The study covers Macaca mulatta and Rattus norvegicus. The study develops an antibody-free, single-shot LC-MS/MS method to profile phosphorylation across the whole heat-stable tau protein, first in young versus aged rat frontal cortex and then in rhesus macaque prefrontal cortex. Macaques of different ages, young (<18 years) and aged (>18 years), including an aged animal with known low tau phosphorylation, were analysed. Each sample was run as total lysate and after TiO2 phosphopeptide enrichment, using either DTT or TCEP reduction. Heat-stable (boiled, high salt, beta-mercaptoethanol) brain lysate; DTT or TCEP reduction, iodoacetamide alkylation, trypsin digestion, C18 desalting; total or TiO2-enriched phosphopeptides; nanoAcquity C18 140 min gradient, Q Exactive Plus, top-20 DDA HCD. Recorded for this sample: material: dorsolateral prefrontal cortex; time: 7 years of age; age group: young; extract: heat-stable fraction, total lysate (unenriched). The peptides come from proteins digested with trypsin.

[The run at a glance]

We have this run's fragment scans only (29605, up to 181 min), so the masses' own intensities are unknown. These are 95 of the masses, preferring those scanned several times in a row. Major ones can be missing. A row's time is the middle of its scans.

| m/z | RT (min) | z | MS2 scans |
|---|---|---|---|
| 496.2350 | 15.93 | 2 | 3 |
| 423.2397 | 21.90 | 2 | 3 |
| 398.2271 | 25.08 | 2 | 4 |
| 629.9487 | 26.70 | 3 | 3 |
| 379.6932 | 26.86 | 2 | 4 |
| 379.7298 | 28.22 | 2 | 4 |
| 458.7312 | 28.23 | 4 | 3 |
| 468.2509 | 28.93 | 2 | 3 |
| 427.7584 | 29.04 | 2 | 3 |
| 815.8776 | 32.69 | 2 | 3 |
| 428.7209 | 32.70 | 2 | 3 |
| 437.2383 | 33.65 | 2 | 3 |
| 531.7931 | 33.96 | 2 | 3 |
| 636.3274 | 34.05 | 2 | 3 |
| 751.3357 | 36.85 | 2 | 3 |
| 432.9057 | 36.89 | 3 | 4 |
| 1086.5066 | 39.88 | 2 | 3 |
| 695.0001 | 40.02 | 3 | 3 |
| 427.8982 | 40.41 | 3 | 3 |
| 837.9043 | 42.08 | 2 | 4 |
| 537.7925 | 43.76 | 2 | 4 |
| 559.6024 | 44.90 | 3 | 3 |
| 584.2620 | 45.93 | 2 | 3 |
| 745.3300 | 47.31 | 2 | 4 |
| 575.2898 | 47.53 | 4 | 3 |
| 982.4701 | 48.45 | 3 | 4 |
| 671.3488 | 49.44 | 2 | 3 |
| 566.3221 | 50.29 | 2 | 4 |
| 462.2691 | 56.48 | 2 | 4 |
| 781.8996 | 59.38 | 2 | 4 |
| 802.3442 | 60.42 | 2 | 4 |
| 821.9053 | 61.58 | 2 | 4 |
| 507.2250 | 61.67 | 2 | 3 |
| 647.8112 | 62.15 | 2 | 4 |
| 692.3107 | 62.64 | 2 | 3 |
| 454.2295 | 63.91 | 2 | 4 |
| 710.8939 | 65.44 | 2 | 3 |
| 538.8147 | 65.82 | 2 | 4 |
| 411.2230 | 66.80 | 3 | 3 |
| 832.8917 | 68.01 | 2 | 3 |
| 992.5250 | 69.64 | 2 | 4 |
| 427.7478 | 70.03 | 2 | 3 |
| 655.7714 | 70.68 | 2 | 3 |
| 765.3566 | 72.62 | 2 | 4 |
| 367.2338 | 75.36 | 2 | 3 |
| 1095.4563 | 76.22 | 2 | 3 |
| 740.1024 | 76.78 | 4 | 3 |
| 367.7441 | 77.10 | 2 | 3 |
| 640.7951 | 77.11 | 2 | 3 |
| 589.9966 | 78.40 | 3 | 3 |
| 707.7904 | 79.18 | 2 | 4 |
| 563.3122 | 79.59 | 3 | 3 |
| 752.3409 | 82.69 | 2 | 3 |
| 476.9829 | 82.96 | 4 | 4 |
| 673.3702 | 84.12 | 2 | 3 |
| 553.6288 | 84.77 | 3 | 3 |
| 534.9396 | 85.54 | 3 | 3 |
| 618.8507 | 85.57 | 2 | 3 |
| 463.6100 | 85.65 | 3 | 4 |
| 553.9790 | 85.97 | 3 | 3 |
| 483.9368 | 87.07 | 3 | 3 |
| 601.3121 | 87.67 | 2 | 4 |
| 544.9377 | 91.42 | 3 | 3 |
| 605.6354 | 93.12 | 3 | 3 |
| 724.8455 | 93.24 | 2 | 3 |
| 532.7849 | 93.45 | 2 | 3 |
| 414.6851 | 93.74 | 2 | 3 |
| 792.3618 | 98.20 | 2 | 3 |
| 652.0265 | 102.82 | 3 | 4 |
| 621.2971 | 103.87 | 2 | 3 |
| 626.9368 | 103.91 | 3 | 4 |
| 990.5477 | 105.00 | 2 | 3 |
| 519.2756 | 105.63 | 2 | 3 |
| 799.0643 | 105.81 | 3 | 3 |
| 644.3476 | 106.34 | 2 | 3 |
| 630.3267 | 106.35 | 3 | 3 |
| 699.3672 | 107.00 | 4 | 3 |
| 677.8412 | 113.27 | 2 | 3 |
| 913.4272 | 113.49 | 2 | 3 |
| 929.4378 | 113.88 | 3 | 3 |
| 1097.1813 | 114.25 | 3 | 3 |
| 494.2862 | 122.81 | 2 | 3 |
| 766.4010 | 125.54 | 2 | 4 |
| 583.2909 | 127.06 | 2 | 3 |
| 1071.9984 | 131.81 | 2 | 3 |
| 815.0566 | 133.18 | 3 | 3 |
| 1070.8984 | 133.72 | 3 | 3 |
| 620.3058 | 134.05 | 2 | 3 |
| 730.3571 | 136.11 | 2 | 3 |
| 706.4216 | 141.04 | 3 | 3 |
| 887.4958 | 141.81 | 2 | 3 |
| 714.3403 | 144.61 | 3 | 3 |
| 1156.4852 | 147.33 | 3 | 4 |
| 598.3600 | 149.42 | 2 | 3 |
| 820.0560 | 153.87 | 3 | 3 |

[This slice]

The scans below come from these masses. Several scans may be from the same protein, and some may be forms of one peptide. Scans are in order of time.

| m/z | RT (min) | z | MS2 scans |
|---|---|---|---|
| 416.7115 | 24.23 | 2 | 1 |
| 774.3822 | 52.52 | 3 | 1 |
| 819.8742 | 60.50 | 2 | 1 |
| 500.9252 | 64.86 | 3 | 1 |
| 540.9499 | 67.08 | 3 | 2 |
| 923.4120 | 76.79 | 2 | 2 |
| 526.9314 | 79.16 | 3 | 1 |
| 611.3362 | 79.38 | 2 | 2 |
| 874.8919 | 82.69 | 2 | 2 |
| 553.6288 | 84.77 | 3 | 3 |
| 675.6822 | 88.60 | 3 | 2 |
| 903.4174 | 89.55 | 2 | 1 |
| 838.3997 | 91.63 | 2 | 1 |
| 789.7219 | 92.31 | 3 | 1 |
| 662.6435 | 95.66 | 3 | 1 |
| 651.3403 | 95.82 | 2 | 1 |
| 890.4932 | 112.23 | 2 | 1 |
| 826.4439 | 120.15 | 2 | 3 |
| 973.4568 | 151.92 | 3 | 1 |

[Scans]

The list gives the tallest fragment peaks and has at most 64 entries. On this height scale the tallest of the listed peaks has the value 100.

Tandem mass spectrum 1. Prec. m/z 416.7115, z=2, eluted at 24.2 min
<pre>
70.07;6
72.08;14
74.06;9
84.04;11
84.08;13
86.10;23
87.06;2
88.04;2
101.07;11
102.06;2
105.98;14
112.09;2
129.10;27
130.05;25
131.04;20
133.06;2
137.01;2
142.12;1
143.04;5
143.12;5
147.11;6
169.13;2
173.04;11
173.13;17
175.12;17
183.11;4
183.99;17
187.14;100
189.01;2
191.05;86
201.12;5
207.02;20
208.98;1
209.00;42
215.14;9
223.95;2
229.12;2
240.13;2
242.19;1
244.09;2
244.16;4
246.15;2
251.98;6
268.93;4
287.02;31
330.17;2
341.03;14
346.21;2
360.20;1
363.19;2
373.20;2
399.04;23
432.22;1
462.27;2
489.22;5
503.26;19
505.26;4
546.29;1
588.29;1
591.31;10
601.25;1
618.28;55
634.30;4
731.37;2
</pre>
Assignments: 175.12 (y1) | 432.22 (y3) | 503.26 (y4) | 618.28 (y5) | 731.37 (y6) | 215.14 (b2) | 330.17 (b3) | 601.25 (y5-NH3) | 74.06 (a1) | 187.14 (a2) | 84.04 (immonium E-H2O) | 86.10 (immonium L/I) | 88.04 (immonium D) | 101.07 (immonium Q) | 102.06 (immonium E) | 112.09 (immonium R-NH3)
Top hit: TLDAQER
Match probability: 99%
Runners-up: n/a
Source protein: Tankyrase 1 binding protein 1 (TNKS1BP1, F7E0V9)

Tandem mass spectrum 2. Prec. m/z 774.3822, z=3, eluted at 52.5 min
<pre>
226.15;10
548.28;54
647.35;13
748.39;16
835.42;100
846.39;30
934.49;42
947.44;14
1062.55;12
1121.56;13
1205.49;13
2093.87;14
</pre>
Assignments: 548.28 (y5) | 647.35 (y6) | 748.39 (y7) | 835.42 (y8) | 934.49 (y9) | 1062.55 (y10)
Top hit: KGALEAENSNSSAQVSTVGQTSR
Match probability: 90%
Runners-up: n/a
Source protein: Trinucleotide repeat containing adaptor 6B (EGK_03069, G7N3X3)

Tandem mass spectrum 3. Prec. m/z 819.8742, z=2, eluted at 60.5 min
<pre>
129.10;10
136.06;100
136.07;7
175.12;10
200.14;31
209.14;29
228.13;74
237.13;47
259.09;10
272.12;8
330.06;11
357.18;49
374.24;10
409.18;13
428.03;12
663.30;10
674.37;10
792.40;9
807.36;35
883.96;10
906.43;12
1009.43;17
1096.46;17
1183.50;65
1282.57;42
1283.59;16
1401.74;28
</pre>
Assignments: 175.12 (y1) | 663.30 (y7) | 807.36 (y9) | 906.43 (y10) | 1009.43 (y11) | 1096.46 (y12) | 1183.50 (y13) | 1282.57 (y14) | 228.13 (b2) | 357.18 (b3) | 200.14 (a2)
Top hit: NLEVSSCVGSGGSSEAR
Match probability: 99%
Runners-up: n/a
Source protein: Tankyrase 1 binding protein 1 (TNKS1BP1, F7E0V9)

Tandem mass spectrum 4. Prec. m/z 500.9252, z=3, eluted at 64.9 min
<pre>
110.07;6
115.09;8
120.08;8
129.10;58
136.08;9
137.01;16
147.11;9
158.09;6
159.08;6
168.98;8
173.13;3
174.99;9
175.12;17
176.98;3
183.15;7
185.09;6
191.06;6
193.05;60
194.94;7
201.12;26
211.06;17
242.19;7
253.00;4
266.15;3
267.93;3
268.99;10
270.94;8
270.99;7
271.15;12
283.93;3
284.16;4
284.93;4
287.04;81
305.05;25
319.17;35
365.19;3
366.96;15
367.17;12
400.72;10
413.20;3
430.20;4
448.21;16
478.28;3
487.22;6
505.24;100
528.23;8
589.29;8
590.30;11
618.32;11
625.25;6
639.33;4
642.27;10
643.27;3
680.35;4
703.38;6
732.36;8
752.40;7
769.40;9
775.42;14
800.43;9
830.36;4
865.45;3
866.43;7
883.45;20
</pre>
Assignments: 175.12 (y1) | 319.17 (y3) | 448.21 (y4) | 505.24 (y5) | 618.32 (y6) | 732.36 (y7) | 242.19 (b2) | 769.40 (b7) | 883.45 (b8) | 158.09 (y1-NH3) | 430.20 (y4-H2O) | 487.22 (y5-H2O) | 830.36 (y8-NH3) | 865.45 (b8-H2O) | 866.43 (b8-NH3) | 266.15 (PSV-H2O internal) | 284.16 (PSV internal) | 413.20 (PSVE internal) | 528.23 (PSVED internal) | 642.27 (PSVEDN internal)
Top hit: KIPSVEDNLGEGSR
Match probability: 99%
Runners-up: n/a
Source protein: Tankyrase 1 binding protein 1 (TNKS1BP1, F7E0V9)

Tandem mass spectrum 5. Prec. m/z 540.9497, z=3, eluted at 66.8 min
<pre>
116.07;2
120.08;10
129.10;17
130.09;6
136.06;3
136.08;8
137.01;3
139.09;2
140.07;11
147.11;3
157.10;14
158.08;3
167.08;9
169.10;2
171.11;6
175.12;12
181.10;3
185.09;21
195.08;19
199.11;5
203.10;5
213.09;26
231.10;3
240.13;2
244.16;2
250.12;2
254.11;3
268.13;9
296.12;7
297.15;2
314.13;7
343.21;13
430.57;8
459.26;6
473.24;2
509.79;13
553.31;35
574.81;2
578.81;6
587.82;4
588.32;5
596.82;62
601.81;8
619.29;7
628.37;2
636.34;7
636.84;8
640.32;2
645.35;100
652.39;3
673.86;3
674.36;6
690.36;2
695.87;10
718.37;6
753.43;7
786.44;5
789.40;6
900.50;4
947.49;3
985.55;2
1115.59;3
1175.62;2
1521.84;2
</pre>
Assignments: 175.12 (y1) | 343.21 (y3) | 459.26 (y8²⁺) | 509.79 (y9²⁺) | 553.31 (y10²⁺) | 596.82 (y11²⁺) | 645.35 (y12²⁺) | 430.57 (y12³⁺) | 695.87 (y13²⁺) | 231.10 (b2) | 652.39 (y6-NH3) | 753.43 (y7-NH3) | 900.50 (y8-NH3) | 1175.62 (y11-NH3) | 587.82 (y11-H2O²⁺) | 636.34 (y12-H2O²⁺) | 213.09 (b2-H2O) | 314.13 (b3-H2O) | 203.10 (a2) | 157.10 (PS-CO internal) | 167.08 (PS-H2O internal) | 169.10 (PA internal) | 171.11 (GI internal) | 181.10 (TP-H2O internal) | 185.09 (PS internal) | 199.11 (TP internal) | 120.08 (immonium F) | 588.32 (y11-H2O²⁺ 13C) | 636.84 (y12-H2O²⁺ 13C)
Top hit: ETTPSSTFTGIRPAR
Match probability: 99%
Runners-up: n/a
Source protein: Oxidation resistance protein 1 (EGK_19198, A0A8J8Y6V7)

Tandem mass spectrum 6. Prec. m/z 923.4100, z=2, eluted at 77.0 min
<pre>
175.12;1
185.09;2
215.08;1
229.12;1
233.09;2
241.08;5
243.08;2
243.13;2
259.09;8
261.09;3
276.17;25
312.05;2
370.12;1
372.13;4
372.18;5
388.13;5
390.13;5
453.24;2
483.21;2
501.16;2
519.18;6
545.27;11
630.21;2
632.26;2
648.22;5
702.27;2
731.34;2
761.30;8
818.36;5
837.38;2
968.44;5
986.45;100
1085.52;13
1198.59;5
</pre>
Assignments: 175.12 (y1) | 276.17 (y2) | 545.27 (y5) | 818.36 (y8) | 986.45 (y10) | 1085.52 (y11) | 1198.59 (y12) | 261.09 (b2) | 390.13 (b3) | 519.18 (b4) | 648.22 (b5) | 761.30 (b6) | 968.44 (y10-H2O) | 243.08 (b2-H2O) | 372.13 (b3-H2O) | 501.16 (b4-H2O) | 630.21 (b5-H2O) | 233.09 (a2) | 241.08 (EE-H2O internal) | 243.13 (EL internal) | 259.09 (EE internal) | 370.12 (EEE-H2O internal) | 372.18 (EEL internal) | 388.13 (EEE internal)
Top hit: EMEEELVPAGSEPGDTR
Match probability: 99%
Runners-up: n/a
Source protein: Tankyrase 1 binding protein 1 (TNKS1BP1, F7E0V9)

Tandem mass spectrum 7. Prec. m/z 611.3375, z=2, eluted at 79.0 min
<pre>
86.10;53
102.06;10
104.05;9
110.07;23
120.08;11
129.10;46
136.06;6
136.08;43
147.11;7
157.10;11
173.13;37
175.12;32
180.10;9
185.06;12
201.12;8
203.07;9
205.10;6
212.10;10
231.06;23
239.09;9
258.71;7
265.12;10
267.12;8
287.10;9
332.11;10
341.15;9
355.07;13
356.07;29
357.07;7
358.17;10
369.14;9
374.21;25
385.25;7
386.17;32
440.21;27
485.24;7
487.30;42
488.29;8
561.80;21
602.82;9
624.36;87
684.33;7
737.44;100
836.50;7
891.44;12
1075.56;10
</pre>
Assignments: 175.12 (y1) | 374.21 (y3) | 487.30 (y4) | 624.36 (y5) | 737.44 (y6) | 836.50 (y7) | 561.80 (y10²⁺) | 157.10 (b2) | 386.17 (b4) | 485.24 (b5) | 369.14 (b4-NH3) | 129.10 (a2) | 358.17 (a4) | 602.82 (parent-NH3²⁺) | 287.10 (GDN internal) | 86.10 (immonium L/I) | 110.07 (immonium H)
Top hit: VGDNVLHLAQR
Match probability: 99%
Runners-up: n/a
Source protein: Ferredoxin-2, mitochondrial (FDX2, A0A5F8AEX5)

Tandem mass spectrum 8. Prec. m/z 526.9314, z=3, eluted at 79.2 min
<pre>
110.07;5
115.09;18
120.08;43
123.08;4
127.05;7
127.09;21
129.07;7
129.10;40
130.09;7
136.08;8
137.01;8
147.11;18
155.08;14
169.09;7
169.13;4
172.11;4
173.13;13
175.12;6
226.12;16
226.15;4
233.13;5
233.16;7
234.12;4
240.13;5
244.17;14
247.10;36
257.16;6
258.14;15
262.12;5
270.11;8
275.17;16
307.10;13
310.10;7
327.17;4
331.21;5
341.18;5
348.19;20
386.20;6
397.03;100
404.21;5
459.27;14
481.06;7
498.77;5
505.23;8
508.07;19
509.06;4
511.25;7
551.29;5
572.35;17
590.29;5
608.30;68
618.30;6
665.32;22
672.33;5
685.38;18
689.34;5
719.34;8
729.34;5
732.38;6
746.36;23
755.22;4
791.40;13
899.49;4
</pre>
Assignments: 147.11 (y1) | 348.19 (y4) | 511.25 (y5) | 608.30 (y6) | 505.23 (b4) | 618.30 (b5) | 689.34 (b6) | 746.36 (b7) | 129.10 (y1-H2O) | 130.09 (y1-NH3) | 590.29 (y6-H2O) | 719.34 (y7-NH3) | 729.34 (b7-NH3) | 226.12 (AGP internal) | 136.08 (immonium Y)
Top hit: KMNMLAGPQPYGGSK
Match probability: 99%
Runners-up: n/a
Source protein: Tankyrase 1 binding protein 1 (TNKS1BP1, F7E0V9)

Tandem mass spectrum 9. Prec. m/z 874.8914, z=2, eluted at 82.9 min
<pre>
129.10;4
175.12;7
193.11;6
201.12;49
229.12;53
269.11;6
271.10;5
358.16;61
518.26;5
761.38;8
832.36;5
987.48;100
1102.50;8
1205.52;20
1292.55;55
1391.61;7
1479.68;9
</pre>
Assignments: 175.12 (y1) | 761.38 (y8) | 987.48 (y10) | 1102.50 (y11) | 1205.52 (y12) | 1292.55 (y13) | 1391.61 (y14) | 229.12 (b2) | 358.16 (b3) | 201.12 (a2)
Top hit: DLEVSCDPESGGSQGLR
Match probability: 99%
Runners-up: n/a
Source protein: Tankyrase 1 binding protein 1 (TNKS1BP1, F7E0V9)

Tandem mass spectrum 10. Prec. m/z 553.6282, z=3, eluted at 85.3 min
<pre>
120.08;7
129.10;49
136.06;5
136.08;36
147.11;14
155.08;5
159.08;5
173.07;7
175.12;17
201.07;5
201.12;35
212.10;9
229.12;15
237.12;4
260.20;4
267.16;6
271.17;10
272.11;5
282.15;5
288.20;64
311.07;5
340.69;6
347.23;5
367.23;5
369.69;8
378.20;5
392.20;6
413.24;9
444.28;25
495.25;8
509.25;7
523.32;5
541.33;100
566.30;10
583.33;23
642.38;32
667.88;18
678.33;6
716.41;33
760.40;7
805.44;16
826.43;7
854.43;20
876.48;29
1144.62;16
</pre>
Assignments: 147.11 (y1) | 260.20 (y2) | 347.23 (y3) | 444.28 (y4) | 541.33 (y5) | 271.17 (y5²⁺) | 642.38 (y6) | 805.44 (y7) | 876.48 (y8) | 583.33 (b5) | 340.69 (b6²⁺) | 392.20 (b7²⁺) | 854.43 (b8) | 509.25 (b9²⁺) | 129.10 (y1-H2O) | 523.32 (y5-H2O) | 566.30 (b5-NH3) | 826.43 (a8) | 173.07 (PC-CO internal) | 201.07 (PC internal) | 201.12 (SL internal) | 212.10 (PN internal) | 272.11 (PCA internal) | 282.15 (PPS internal) | 136.08 (immonium Y)
Top hit: SKRPNPCAYTPPSLK
Match probability: 99%
Runners-up: n/a
Source protein: Protein phosphatase 1 regulatory subunit 1B (PPP1R1B, F7CTZ0)

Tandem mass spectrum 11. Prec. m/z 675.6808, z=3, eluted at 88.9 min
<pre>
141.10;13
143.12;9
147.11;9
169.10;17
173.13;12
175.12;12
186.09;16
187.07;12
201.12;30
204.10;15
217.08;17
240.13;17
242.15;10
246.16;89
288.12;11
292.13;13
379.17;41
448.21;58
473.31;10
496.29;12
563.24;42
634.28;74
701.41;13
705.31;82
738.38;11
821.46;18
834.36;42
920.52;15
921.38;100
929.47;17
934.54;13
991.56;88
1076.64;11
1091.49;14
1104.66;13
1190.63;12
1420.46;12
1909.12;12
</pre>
Assignments: 175.12 (y1) | 246.16 (y2) | 448.21 (y4) | 563.24 (y5) | 634.28 (y6) | 705.31 (y7) | 834.36 (y8) | 921.38 (y9) | 1091.49 (y11) | 169.10 (b2) | 240.13 (b3) | 821.46 (b9) | 934.54 (b10) | 991.56 (b11) | 496.29 (b11²⁺) | 1104.66 (b12) | 141.10 (a2) | 173.13 (LS-CO internal) | 187.07 (AD internal) | 201.12 (LS internal) | 217.08 (SE internal) | 288.12 (SEA internal)
Top hit: APAIRPGGTLGLSEAADSDAR
Match probability: 99%
Runners-up: n/a
Source protein: Tankyrase 1 binding protein 1 (TNKS1BP1, F7E0V9)

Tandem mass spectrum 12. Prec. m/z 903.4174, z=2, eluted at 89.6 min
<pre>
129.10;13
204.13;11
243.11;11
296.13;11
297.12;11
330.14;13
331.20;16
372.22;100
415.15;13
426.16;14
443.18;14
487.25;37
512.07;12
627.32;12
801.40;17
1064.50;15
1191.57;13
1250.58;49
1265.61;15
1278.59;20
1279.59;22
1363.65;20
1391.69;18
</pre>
Assignments: 204.13 (y2) | 372.22 (y4) | 487.25 (y5) | 801.40 (y8) | 1191.57 (y11) | 1278.59 (y12) | 1391.69 (y13) | 415.15 (b4) | 129.10 (y1-H2O) | 1279.59 (y12 13C)
Top hit: NGNELSDFQTNVDPAGK
Match probability: 90%
Runners-up: n/a
Source protein: a variant or close relative of Ig-like domain-containing protein (EGK_02589, G7N2S2)

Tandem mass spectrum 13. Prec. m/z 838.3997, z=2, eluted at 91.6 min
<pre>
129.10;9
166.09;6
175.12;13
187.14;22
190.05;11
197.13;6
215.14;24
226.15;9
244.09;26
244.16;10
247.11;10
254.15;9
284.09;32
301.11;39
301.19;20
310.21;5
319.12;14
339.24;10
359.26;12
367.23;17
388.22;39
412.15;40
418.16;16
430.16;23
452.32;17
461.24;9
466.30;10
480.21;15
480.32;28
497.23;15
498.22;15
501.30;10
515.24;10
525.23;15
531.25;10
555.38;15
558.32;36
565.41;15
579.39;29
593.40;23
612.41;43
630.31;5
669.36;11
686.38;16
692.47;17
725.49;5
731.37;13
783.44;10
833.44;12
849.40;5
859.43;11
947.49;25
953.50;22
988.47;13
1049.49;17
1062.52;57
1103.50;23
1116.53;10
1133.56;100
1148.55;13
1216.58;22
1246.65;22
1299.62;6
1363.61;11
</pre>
Assignments: 244.16 (y2) | 301.19 (y3) | 388.22 (y4) | 501.30 (y5) | 558.32 (y6) | 686.38 (y7) | 833.44 (y8) | 947.49 (y9) | 1062.52 (y10) | 1133.56 (y11) | 1246.65 (y12) | 430.16 (b4) | 129.10 (y1-H2O) | 226.15 (y2-H2O) | 669.36 (y7-NH3) | 1116.53 (y11-NH3) | 284.09 (b3-H2O) | 412.15 (b4-H2O) | 525.23 (b5-H2O) | 244.09 (DQ internal) | 301.11 (GDQ internal)
Top hit: EGDQIADNFQGISGPK
Match probability: 99%
Runners-up: n/a
Source protein: Oxidation resistance protein 1 (EGK_19198, A0A8J8Y6V7)
Another precursor seems to contribute: TLVM[Oxidation]LDEQGEQLER, charge 2, m/z 838.91; its peaks: 175.12 (y1) | 215.14 (b2) | 461.24 (b4) | 731.37 (y6) | 859.43 (y7) | 988.47 (y8) | 1103.50 (y9) | 1216.58 (y10) | 1363.61 (y11)

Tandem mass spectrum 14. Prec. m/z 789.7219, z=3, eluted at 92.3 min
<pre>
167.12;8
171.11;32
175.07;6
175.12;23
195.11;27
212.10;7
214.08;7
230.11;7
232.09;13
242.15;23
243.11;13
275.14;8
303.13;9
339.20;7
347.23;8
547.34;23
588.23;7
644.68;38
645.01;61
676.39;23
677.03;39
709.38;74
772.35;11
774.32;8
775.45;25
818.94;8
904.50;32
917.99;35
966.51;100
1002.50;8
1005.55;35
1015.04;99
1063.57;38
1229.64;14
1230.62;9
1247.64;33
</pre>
Assignments: 347.23 (y3) | 547.34 (y5) | 676.39 (y6) | 775.45 (y7) | 904.50 (y8) | 1005.55 (y9) | 1247.64 (y11) | 175.07 (b2) | 232.09 (b3) | 303.13 (b4) | 1229.64 (y11-H2O) | 1230.62 (y11-NH3) | 214.08 (b3-H2O) | 774.32 (b9-H2O) | 275.14 (a4)
Top hit: SSGASSESVQTVNQTEVESLTVK
Match probability: 90%
Runners-up: n/a
Source protein: Oxidation resistance protein 1 (EGK_19198, A0A8J8Y6V7)

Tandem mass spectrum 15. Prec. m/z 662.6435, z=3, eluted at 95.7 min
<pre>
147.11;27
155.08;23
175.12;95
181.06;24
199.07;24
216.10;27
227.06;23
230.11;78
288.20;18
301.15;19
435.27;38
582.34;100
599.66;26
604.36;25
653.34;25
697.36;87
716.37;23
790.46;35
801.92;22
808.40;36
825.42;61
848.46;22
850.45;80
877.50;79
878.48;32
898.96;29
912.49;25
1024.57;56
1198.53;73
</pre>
Assignments: 175.12 (y1) | 288.20 (y2) | 435.27 (y3) | 582.34 (y4) | 697.36 (y5) | 825.42 (y6) | 1198.53 (y10) | 808.40 (y6-NH3) | 227.06 (b2-H2O) | 216.10 (TN internal)
Top hit: EDSTNIKGNSDQDFFLR
Match probability: 90%
Runners-up: n/a
Source protein: Oxidation resistance protein 1 (EGK_19198, A0A8J8Y6V7)

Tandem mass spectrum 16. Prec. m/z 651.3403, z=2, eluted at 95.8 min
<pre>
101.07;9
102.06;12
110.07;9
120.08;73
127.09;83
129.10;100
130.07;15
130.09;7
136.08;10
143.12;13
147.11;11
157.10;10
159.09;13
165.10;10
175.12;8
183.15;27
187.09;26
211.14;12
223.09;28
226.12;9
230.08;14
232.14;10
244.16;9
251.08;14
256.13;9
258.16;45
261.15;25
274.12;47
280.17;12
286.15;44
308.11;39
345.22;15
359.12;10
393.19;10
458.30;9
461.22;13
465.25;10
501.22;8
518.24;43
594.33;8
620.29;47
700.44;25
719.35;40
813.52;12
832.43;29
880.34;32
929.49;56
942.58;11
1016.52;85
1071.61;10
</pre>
Assignments: 147.11 (y1) | 261.15 (y3) | 620.29 (y6) | 719.35 (y7) | 832.43 (y8) | 929.49 (y9) | 465.25 (y9²⁺) | 1016.52 (y10) | 286.15 (b2) | 129.10 (y1-H2O) | 130.09 (y1-NH3) | 258.16 (a2) | 102.06 (immonium E) | 159.09 (immonium W)
Top hit: VWSPLVTEEGGK
Match probability: 99%
Runners-up: n/a
Source protein: PDZ and LIM domain protein 1 (PDLIM1, I0FW92)

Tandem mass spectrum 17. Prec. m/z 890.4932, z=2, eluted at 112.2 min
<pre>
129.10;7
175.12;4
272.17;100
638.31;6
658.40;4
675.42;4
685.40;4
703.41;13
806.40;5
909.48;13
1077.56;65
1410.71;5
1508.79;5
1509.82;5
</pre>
Assignments: 175.12 (y1) | 272.17 (y2) | 909.48 (y8) | 1077.56 (y10) | 703.41 (b6) | 1508.79 (b14) | 685.40 (b6-H2O) | 638.31 (PPSQLD internal)
Top hit: KIQFSVPAPPSQLDPR
Match probability: 90%
Runners-up: n/a
Source protein: Protein phosphatase 1 regulatory subunit 1B (PPP1R1B, F7CTZ0)

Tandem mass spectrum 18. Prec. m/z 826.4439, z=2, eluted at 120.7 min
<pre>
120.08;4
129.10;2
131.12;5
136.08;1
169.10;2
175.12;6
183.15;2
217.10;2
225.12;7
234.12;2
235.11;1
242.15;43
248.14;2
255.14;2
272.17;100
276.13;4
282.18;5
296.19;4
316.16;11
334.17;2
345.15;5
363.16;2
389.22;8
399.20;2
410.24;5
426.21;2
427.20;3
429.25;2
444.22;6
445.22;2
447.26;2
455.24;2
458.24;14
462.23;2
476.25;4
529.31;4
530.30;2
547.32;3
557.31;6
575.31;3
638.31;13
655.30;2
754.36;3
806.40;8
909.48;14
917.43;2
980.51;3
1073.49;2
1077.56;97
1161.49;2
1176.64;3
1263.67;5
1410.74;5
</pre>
Relative to scan 17, this peptide measures about 128.10 Da lighter. The peaks in common include that scan's y1, y2, y8 and y10. Shifted by that mass: scan 17's b6 to 575.31 (b5 here).
Assignments: 175.12 (y1) | 272.17 (y2) | 909.48 (y8) | 455.24 (y8²⁺) | 980.51 (y9) | 1077.56 (y10) | 1176.64 (y11) | 1263.67 (y12) | 1410.74 (y13) | 242.15 (b2) | 389.22 (b3) | 476.25 (b4) | 575.31 (b5) | 255.14 (y2-NH3) | 225.12 (b2-NH3) | 458.24 (b4-H2O) | 557.31 (b5-H2O) | 547.32 (a5) | 169.10 (PA internal) | 217.10 (FS-H2O internal) | 235.11 (FS internal) | 248.14 (QF-CO internal) | 276.13 (QF internal) | 316.16 (FSV-H2O internal) | 334.17 (FSV internal) | 345.15 (QFS-H2O internal) | 363.16 (QFS internal) | 462.23 (QFSV internal) | 638.31 (PPSQLD internal) | 120.08 (immonium F)
Top hit: IQFSVPAPPSQLDPR
Match probability: 99%
Runners-up: n/a
Source protein: Protein phosphatase 1 regulatory subunit 1B (PPP1R1B, F7CTZ0)

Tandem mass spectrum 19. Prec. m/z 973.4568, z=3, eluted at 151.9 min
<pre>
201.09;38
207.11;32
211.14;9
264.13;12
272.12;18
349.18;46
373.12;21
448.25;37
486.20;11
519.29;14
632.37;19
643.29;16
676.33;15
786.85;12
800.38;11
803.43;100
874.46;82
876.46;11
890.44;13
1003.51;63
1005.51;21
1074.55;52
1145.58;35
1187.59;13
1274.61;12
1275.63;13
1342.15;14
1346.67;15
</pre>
Assignments: 349.18 (y3) | 448.25 (y4) | 632.37 (y6) | 803.43 (y8) | 874.46 (y9) | 1003.51 (y10) | 1074.55 (y11) | 1145.58 (y12) | 1187.59 (b12-H3PO4) | 201.09 (EA internal) | 211.14 (PI internal) | 272.12 (EAA internal)
Top hit: LDSPPPS[Phospho]PITEASEAAEAAEAGNLAVSSR at M+1
Match probability: 40%
Runners-up: LDS[Phospho]PPPSPITEASEAAEAAEAGNLAVSSR at M+1 (40%)
Same sequence; the site is what is uncertain.
Source protein: Tankyrase 1 binding protein 1 (TNKS1BP1, F7E0V9), if the peptide is right

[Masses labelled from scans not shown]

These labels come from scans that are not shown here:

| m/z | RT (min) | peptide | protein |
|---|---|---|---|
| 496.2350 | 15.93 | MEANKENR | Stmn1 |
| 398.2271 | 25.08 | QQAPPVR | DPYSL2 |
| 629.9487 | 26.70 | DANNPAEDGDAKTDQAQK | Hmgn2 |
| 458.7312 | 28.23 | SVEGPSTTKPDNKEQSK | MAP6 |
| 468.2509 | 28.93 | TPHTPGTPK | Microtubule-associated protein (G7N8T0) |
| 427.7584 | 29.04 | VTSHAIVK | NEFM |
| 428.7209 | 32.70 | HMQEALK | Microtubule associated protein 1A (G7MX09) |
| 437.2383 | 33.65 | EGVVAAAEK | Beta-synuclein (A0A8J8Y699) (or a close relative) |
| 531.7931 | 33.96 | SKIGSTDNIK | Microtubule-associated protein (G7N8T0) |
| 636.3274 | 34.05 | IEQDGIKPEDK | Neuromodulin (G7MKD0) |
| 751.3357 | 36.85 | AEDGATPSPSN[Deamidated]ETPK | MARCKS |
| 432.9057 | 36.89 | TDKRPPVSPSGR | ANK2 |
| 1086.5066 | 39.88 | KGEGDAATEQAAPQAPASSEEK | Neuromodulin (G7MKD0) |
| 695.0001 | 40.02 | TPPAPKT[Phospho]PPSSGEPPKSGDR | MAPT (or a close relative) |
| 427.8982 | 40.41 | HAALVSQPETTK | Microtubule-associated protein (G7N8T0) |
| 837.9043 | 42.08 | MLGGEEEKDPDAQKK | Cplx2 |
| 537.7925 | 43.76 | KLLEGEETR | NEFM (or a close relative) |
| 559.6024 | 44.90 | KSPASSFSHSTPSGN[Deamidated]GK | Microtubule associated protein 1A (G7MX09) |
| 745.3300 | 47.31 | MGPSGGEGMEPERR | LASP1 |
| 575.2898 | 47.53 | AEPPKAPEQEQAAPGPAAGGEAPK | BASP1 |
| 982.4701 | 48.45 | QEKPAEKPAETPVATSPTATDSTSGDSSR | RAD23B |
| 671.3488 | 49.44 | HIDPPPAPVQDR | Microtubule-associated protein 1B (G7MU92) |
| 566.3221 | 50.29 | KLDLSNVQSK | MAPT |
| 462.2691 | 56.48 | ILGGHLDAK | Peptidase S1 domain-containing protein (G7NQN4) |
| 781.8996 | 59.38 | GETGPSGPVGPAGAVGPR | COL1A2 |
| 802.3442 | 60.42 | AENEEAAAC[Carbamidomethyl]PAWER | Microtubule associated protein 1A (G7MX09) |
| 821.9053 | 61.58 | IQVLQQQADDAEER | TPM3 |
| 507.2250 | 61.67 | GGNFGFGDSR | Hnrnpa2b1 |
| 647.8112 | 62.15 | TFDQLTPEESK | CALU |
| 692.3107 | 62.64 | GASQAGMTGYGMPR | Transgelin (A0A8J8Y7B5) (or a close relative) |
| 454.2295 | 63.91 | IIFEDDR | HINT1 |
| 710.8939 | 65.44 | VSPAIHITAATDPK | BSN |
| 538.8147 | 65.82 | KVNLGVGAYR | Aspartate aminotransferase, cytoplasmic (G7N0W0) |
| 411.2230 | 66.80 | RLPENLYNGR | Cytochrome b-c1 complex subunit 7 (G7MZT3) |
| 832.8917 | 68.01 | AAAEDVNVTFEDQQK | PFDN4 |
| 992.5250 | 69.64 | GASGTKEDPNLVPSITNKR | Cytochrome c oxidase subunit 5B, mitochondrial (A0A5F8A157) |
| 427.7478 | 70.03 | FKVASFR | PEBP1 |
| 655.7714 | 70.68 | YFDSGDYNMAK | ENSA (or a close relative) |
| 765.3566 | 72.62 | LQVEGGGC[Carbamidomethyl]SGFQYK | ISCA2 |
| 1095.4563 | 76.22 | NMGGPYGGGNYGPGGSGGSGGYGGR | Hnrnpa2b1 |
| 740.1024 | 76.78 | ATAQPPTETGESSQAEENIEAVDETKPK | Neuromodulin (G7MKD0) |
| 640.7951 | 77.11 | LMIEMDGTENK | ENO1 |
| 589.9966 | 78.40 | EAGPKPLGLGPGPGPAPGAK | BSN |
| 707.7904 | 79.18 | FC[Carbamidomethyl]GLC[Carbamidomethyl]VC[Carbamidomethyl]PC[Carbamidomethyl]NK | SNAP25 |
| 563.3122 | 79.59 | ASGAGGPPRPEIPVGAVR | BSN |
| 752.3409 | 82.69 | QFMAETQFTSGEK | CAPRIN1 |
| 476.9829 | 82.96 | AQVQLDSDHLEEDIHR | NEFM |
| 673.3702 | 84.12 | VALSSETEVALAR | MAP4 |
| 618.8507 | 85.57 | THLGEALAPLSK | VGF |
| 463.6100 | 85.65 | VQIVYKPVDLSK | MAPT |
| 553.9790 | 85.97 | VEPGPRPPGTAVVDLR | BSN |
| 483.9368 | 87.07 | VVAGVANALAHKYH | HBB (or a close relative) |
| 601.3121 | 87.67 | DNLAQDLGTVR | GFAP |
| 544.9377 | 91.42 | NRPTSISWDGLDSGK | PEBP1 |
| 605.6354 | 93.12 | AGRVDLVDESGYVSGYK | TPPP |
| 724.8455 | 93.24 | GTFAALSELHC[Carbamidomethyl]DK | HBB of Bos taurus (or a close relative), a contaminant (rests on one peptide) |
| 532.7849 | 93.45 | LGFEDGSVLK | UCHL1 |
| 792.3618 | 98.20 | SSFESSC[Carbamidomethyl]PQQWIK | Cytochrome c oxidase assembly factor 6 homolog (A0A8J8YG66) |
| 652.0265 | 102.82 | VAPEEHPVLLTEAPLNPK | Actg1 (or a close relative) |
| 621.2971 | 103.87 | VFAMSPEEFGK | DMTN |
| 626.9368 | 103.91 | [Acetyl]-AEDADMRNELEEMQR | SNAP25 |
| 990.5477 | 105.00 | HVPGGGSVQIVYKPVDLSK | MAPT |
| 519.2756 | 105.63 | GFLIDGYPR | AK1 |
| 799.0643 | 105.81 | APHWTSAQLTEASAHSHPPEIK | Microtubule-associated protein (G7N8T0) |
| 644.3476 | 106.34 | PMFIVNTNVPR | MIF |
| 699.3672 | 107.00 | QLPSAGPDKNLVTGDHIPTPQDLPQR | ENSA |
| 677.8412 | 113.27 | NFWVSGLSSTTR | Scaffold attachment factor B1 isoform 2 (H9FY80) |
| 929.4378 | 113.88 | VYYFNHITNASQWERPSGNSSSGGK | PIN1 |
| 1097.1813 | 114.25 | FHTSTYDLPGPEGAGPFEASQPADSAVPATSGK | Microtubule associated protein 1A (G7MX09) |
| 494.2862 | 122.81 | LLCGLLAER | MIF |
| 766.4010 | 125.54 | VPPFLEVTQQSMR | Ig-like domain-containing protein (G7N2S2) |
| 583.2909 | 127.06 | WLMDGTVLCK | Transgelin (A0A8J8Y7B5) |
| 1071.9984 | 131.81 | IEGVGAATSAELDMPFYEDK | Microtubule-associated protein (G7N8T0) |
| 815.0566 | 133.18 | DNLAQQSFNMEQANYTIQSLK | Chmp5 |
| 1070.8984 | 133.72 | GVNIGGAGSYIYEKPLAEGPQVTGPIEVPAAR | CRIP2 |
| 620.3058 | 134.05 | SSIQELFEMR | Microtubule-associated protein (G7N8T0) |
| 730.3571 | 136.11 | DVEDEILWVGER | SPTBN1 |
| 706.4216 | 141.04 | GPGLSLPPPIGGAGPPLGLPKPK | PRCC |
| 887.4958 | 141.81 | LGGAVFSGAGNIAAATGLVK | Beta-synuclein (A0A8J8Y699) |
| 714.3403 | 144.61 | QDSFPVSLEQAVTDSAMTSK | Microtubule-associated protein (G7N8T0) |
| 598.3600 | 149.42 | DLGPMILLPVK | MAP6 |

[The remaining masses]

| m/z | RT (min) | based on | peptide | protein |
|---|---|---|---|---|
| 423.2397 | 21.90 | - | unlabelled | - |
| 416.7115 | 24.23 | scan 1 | TLDAQER | TNKS1BP1 |
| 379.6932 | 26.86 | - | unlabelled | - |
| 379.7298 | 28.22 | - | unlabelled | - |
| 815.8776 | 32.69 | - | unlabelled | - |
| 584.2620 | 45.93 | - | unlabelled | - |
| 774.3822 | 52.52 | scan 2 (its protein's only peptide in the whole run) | KGALEAENSNSSAQVSTVGQTSR | Trinucleotide repeat containing adaptor 6B (G7N3X3) (rests on one peptide) |
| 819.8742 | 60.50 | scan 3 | NLEVSSCVGSGGSSEAR | TNKS1BP1 |
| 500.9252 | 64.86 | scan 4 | KIPSVEDNLGEGSR | TNKS1BP1 |
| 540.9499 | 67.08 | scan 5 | ETTPSSTFTGIRPAR | Oxidation resistance protein 1 (A0A8J8Y6V7) |
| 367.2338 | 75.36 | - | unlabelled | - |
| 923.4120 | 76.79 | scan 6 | EMEEELVPAGSEPGDTR | TNKS1BP1 |
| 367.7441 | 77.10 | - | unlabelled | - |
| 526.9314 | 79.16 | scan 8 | KMNMLAGPQPYGGSK | TNKS1BP1 |
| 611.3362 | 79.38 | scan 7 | VGDNVLHLAQR | FDX2 |
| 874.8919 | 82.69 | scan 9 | DLEVSCDPESGGSQGLR | TNKS1BP1 |
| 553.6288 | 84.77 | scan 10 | SKRPNPCAYTPPSLK | PPP1R1B |
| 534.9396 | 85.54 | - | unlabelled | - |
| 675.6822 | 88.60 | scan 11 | APAIRPGGTLGLSEAADSDAR | TNKS1BP1 |
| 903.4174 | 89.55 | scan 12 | NGNELSDFQTNVDPAGK | a variant or close relative of Ig-like domain-containing protein (G7N2S2) |
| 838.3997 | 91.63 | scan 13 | EGDQIADNFQGISGPK | Oxidation resistance protein 1 (A0A8J8Y6V7) |
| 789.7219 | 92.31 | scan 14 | SSGASSESVQTVNQTEVESLTVK | Oxidation resistance protein 1 (A0A8J8Y6V7) |
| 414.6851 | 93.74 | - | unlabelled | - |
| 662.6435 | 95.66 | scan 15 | EDSTNIKGNSDQDFFLR | Oxidation resistance protein 1 (A0A8J8Y6V7) |
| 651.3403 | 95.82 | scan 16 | VWSPLVTEEGGK | PDLIM1 |
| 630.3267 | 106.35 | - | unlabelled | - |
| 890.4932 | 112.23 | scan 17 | KIQFSVPAPPSQLDPR | PPP1R1B |
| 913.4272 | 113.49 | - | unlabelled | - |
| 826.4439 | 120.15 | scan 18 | IQFSVPAPPSQLDPR | PPP1R1B |
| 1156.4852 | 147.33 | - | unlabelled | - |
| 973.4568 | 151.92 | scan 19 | LDSPPPS[Phospho]PITEASEAAEAAEAGNLAVSSR at M+1 (only a guess) | TNKS1BP1, if the peptide is right |
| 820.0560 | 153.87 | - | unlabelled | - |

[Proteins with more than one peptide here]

- Scans 1, 3, 4, 6, 8, 9 and 11: 7 peptides of Tankyrase 1 binding protein 1 (TNKS1BP1, F7E0V9). These scans cover residues 19-35, 80-94, 971-977, 1003-1016, 1171-1187, 1321-1337 and 1587-1607 of its 1731 residues. Scan 19 may belong here too.
- Scans 5, 13, 14 and 15: 4 peptides of Oxidation resistance protein 1 (EGK_19198, A0A8J8Y6V7). These scans cover residues 183-197, 362-384 and 423-455 of its 846 residues.
- Scans 10, 17 and 18: 3 peptides of Protein phosphatase 1 regulatory subunit 1B (PPP1R1B, F7CTZ0). These scans cover residues 8-23 and 66-80 of its 225 residues.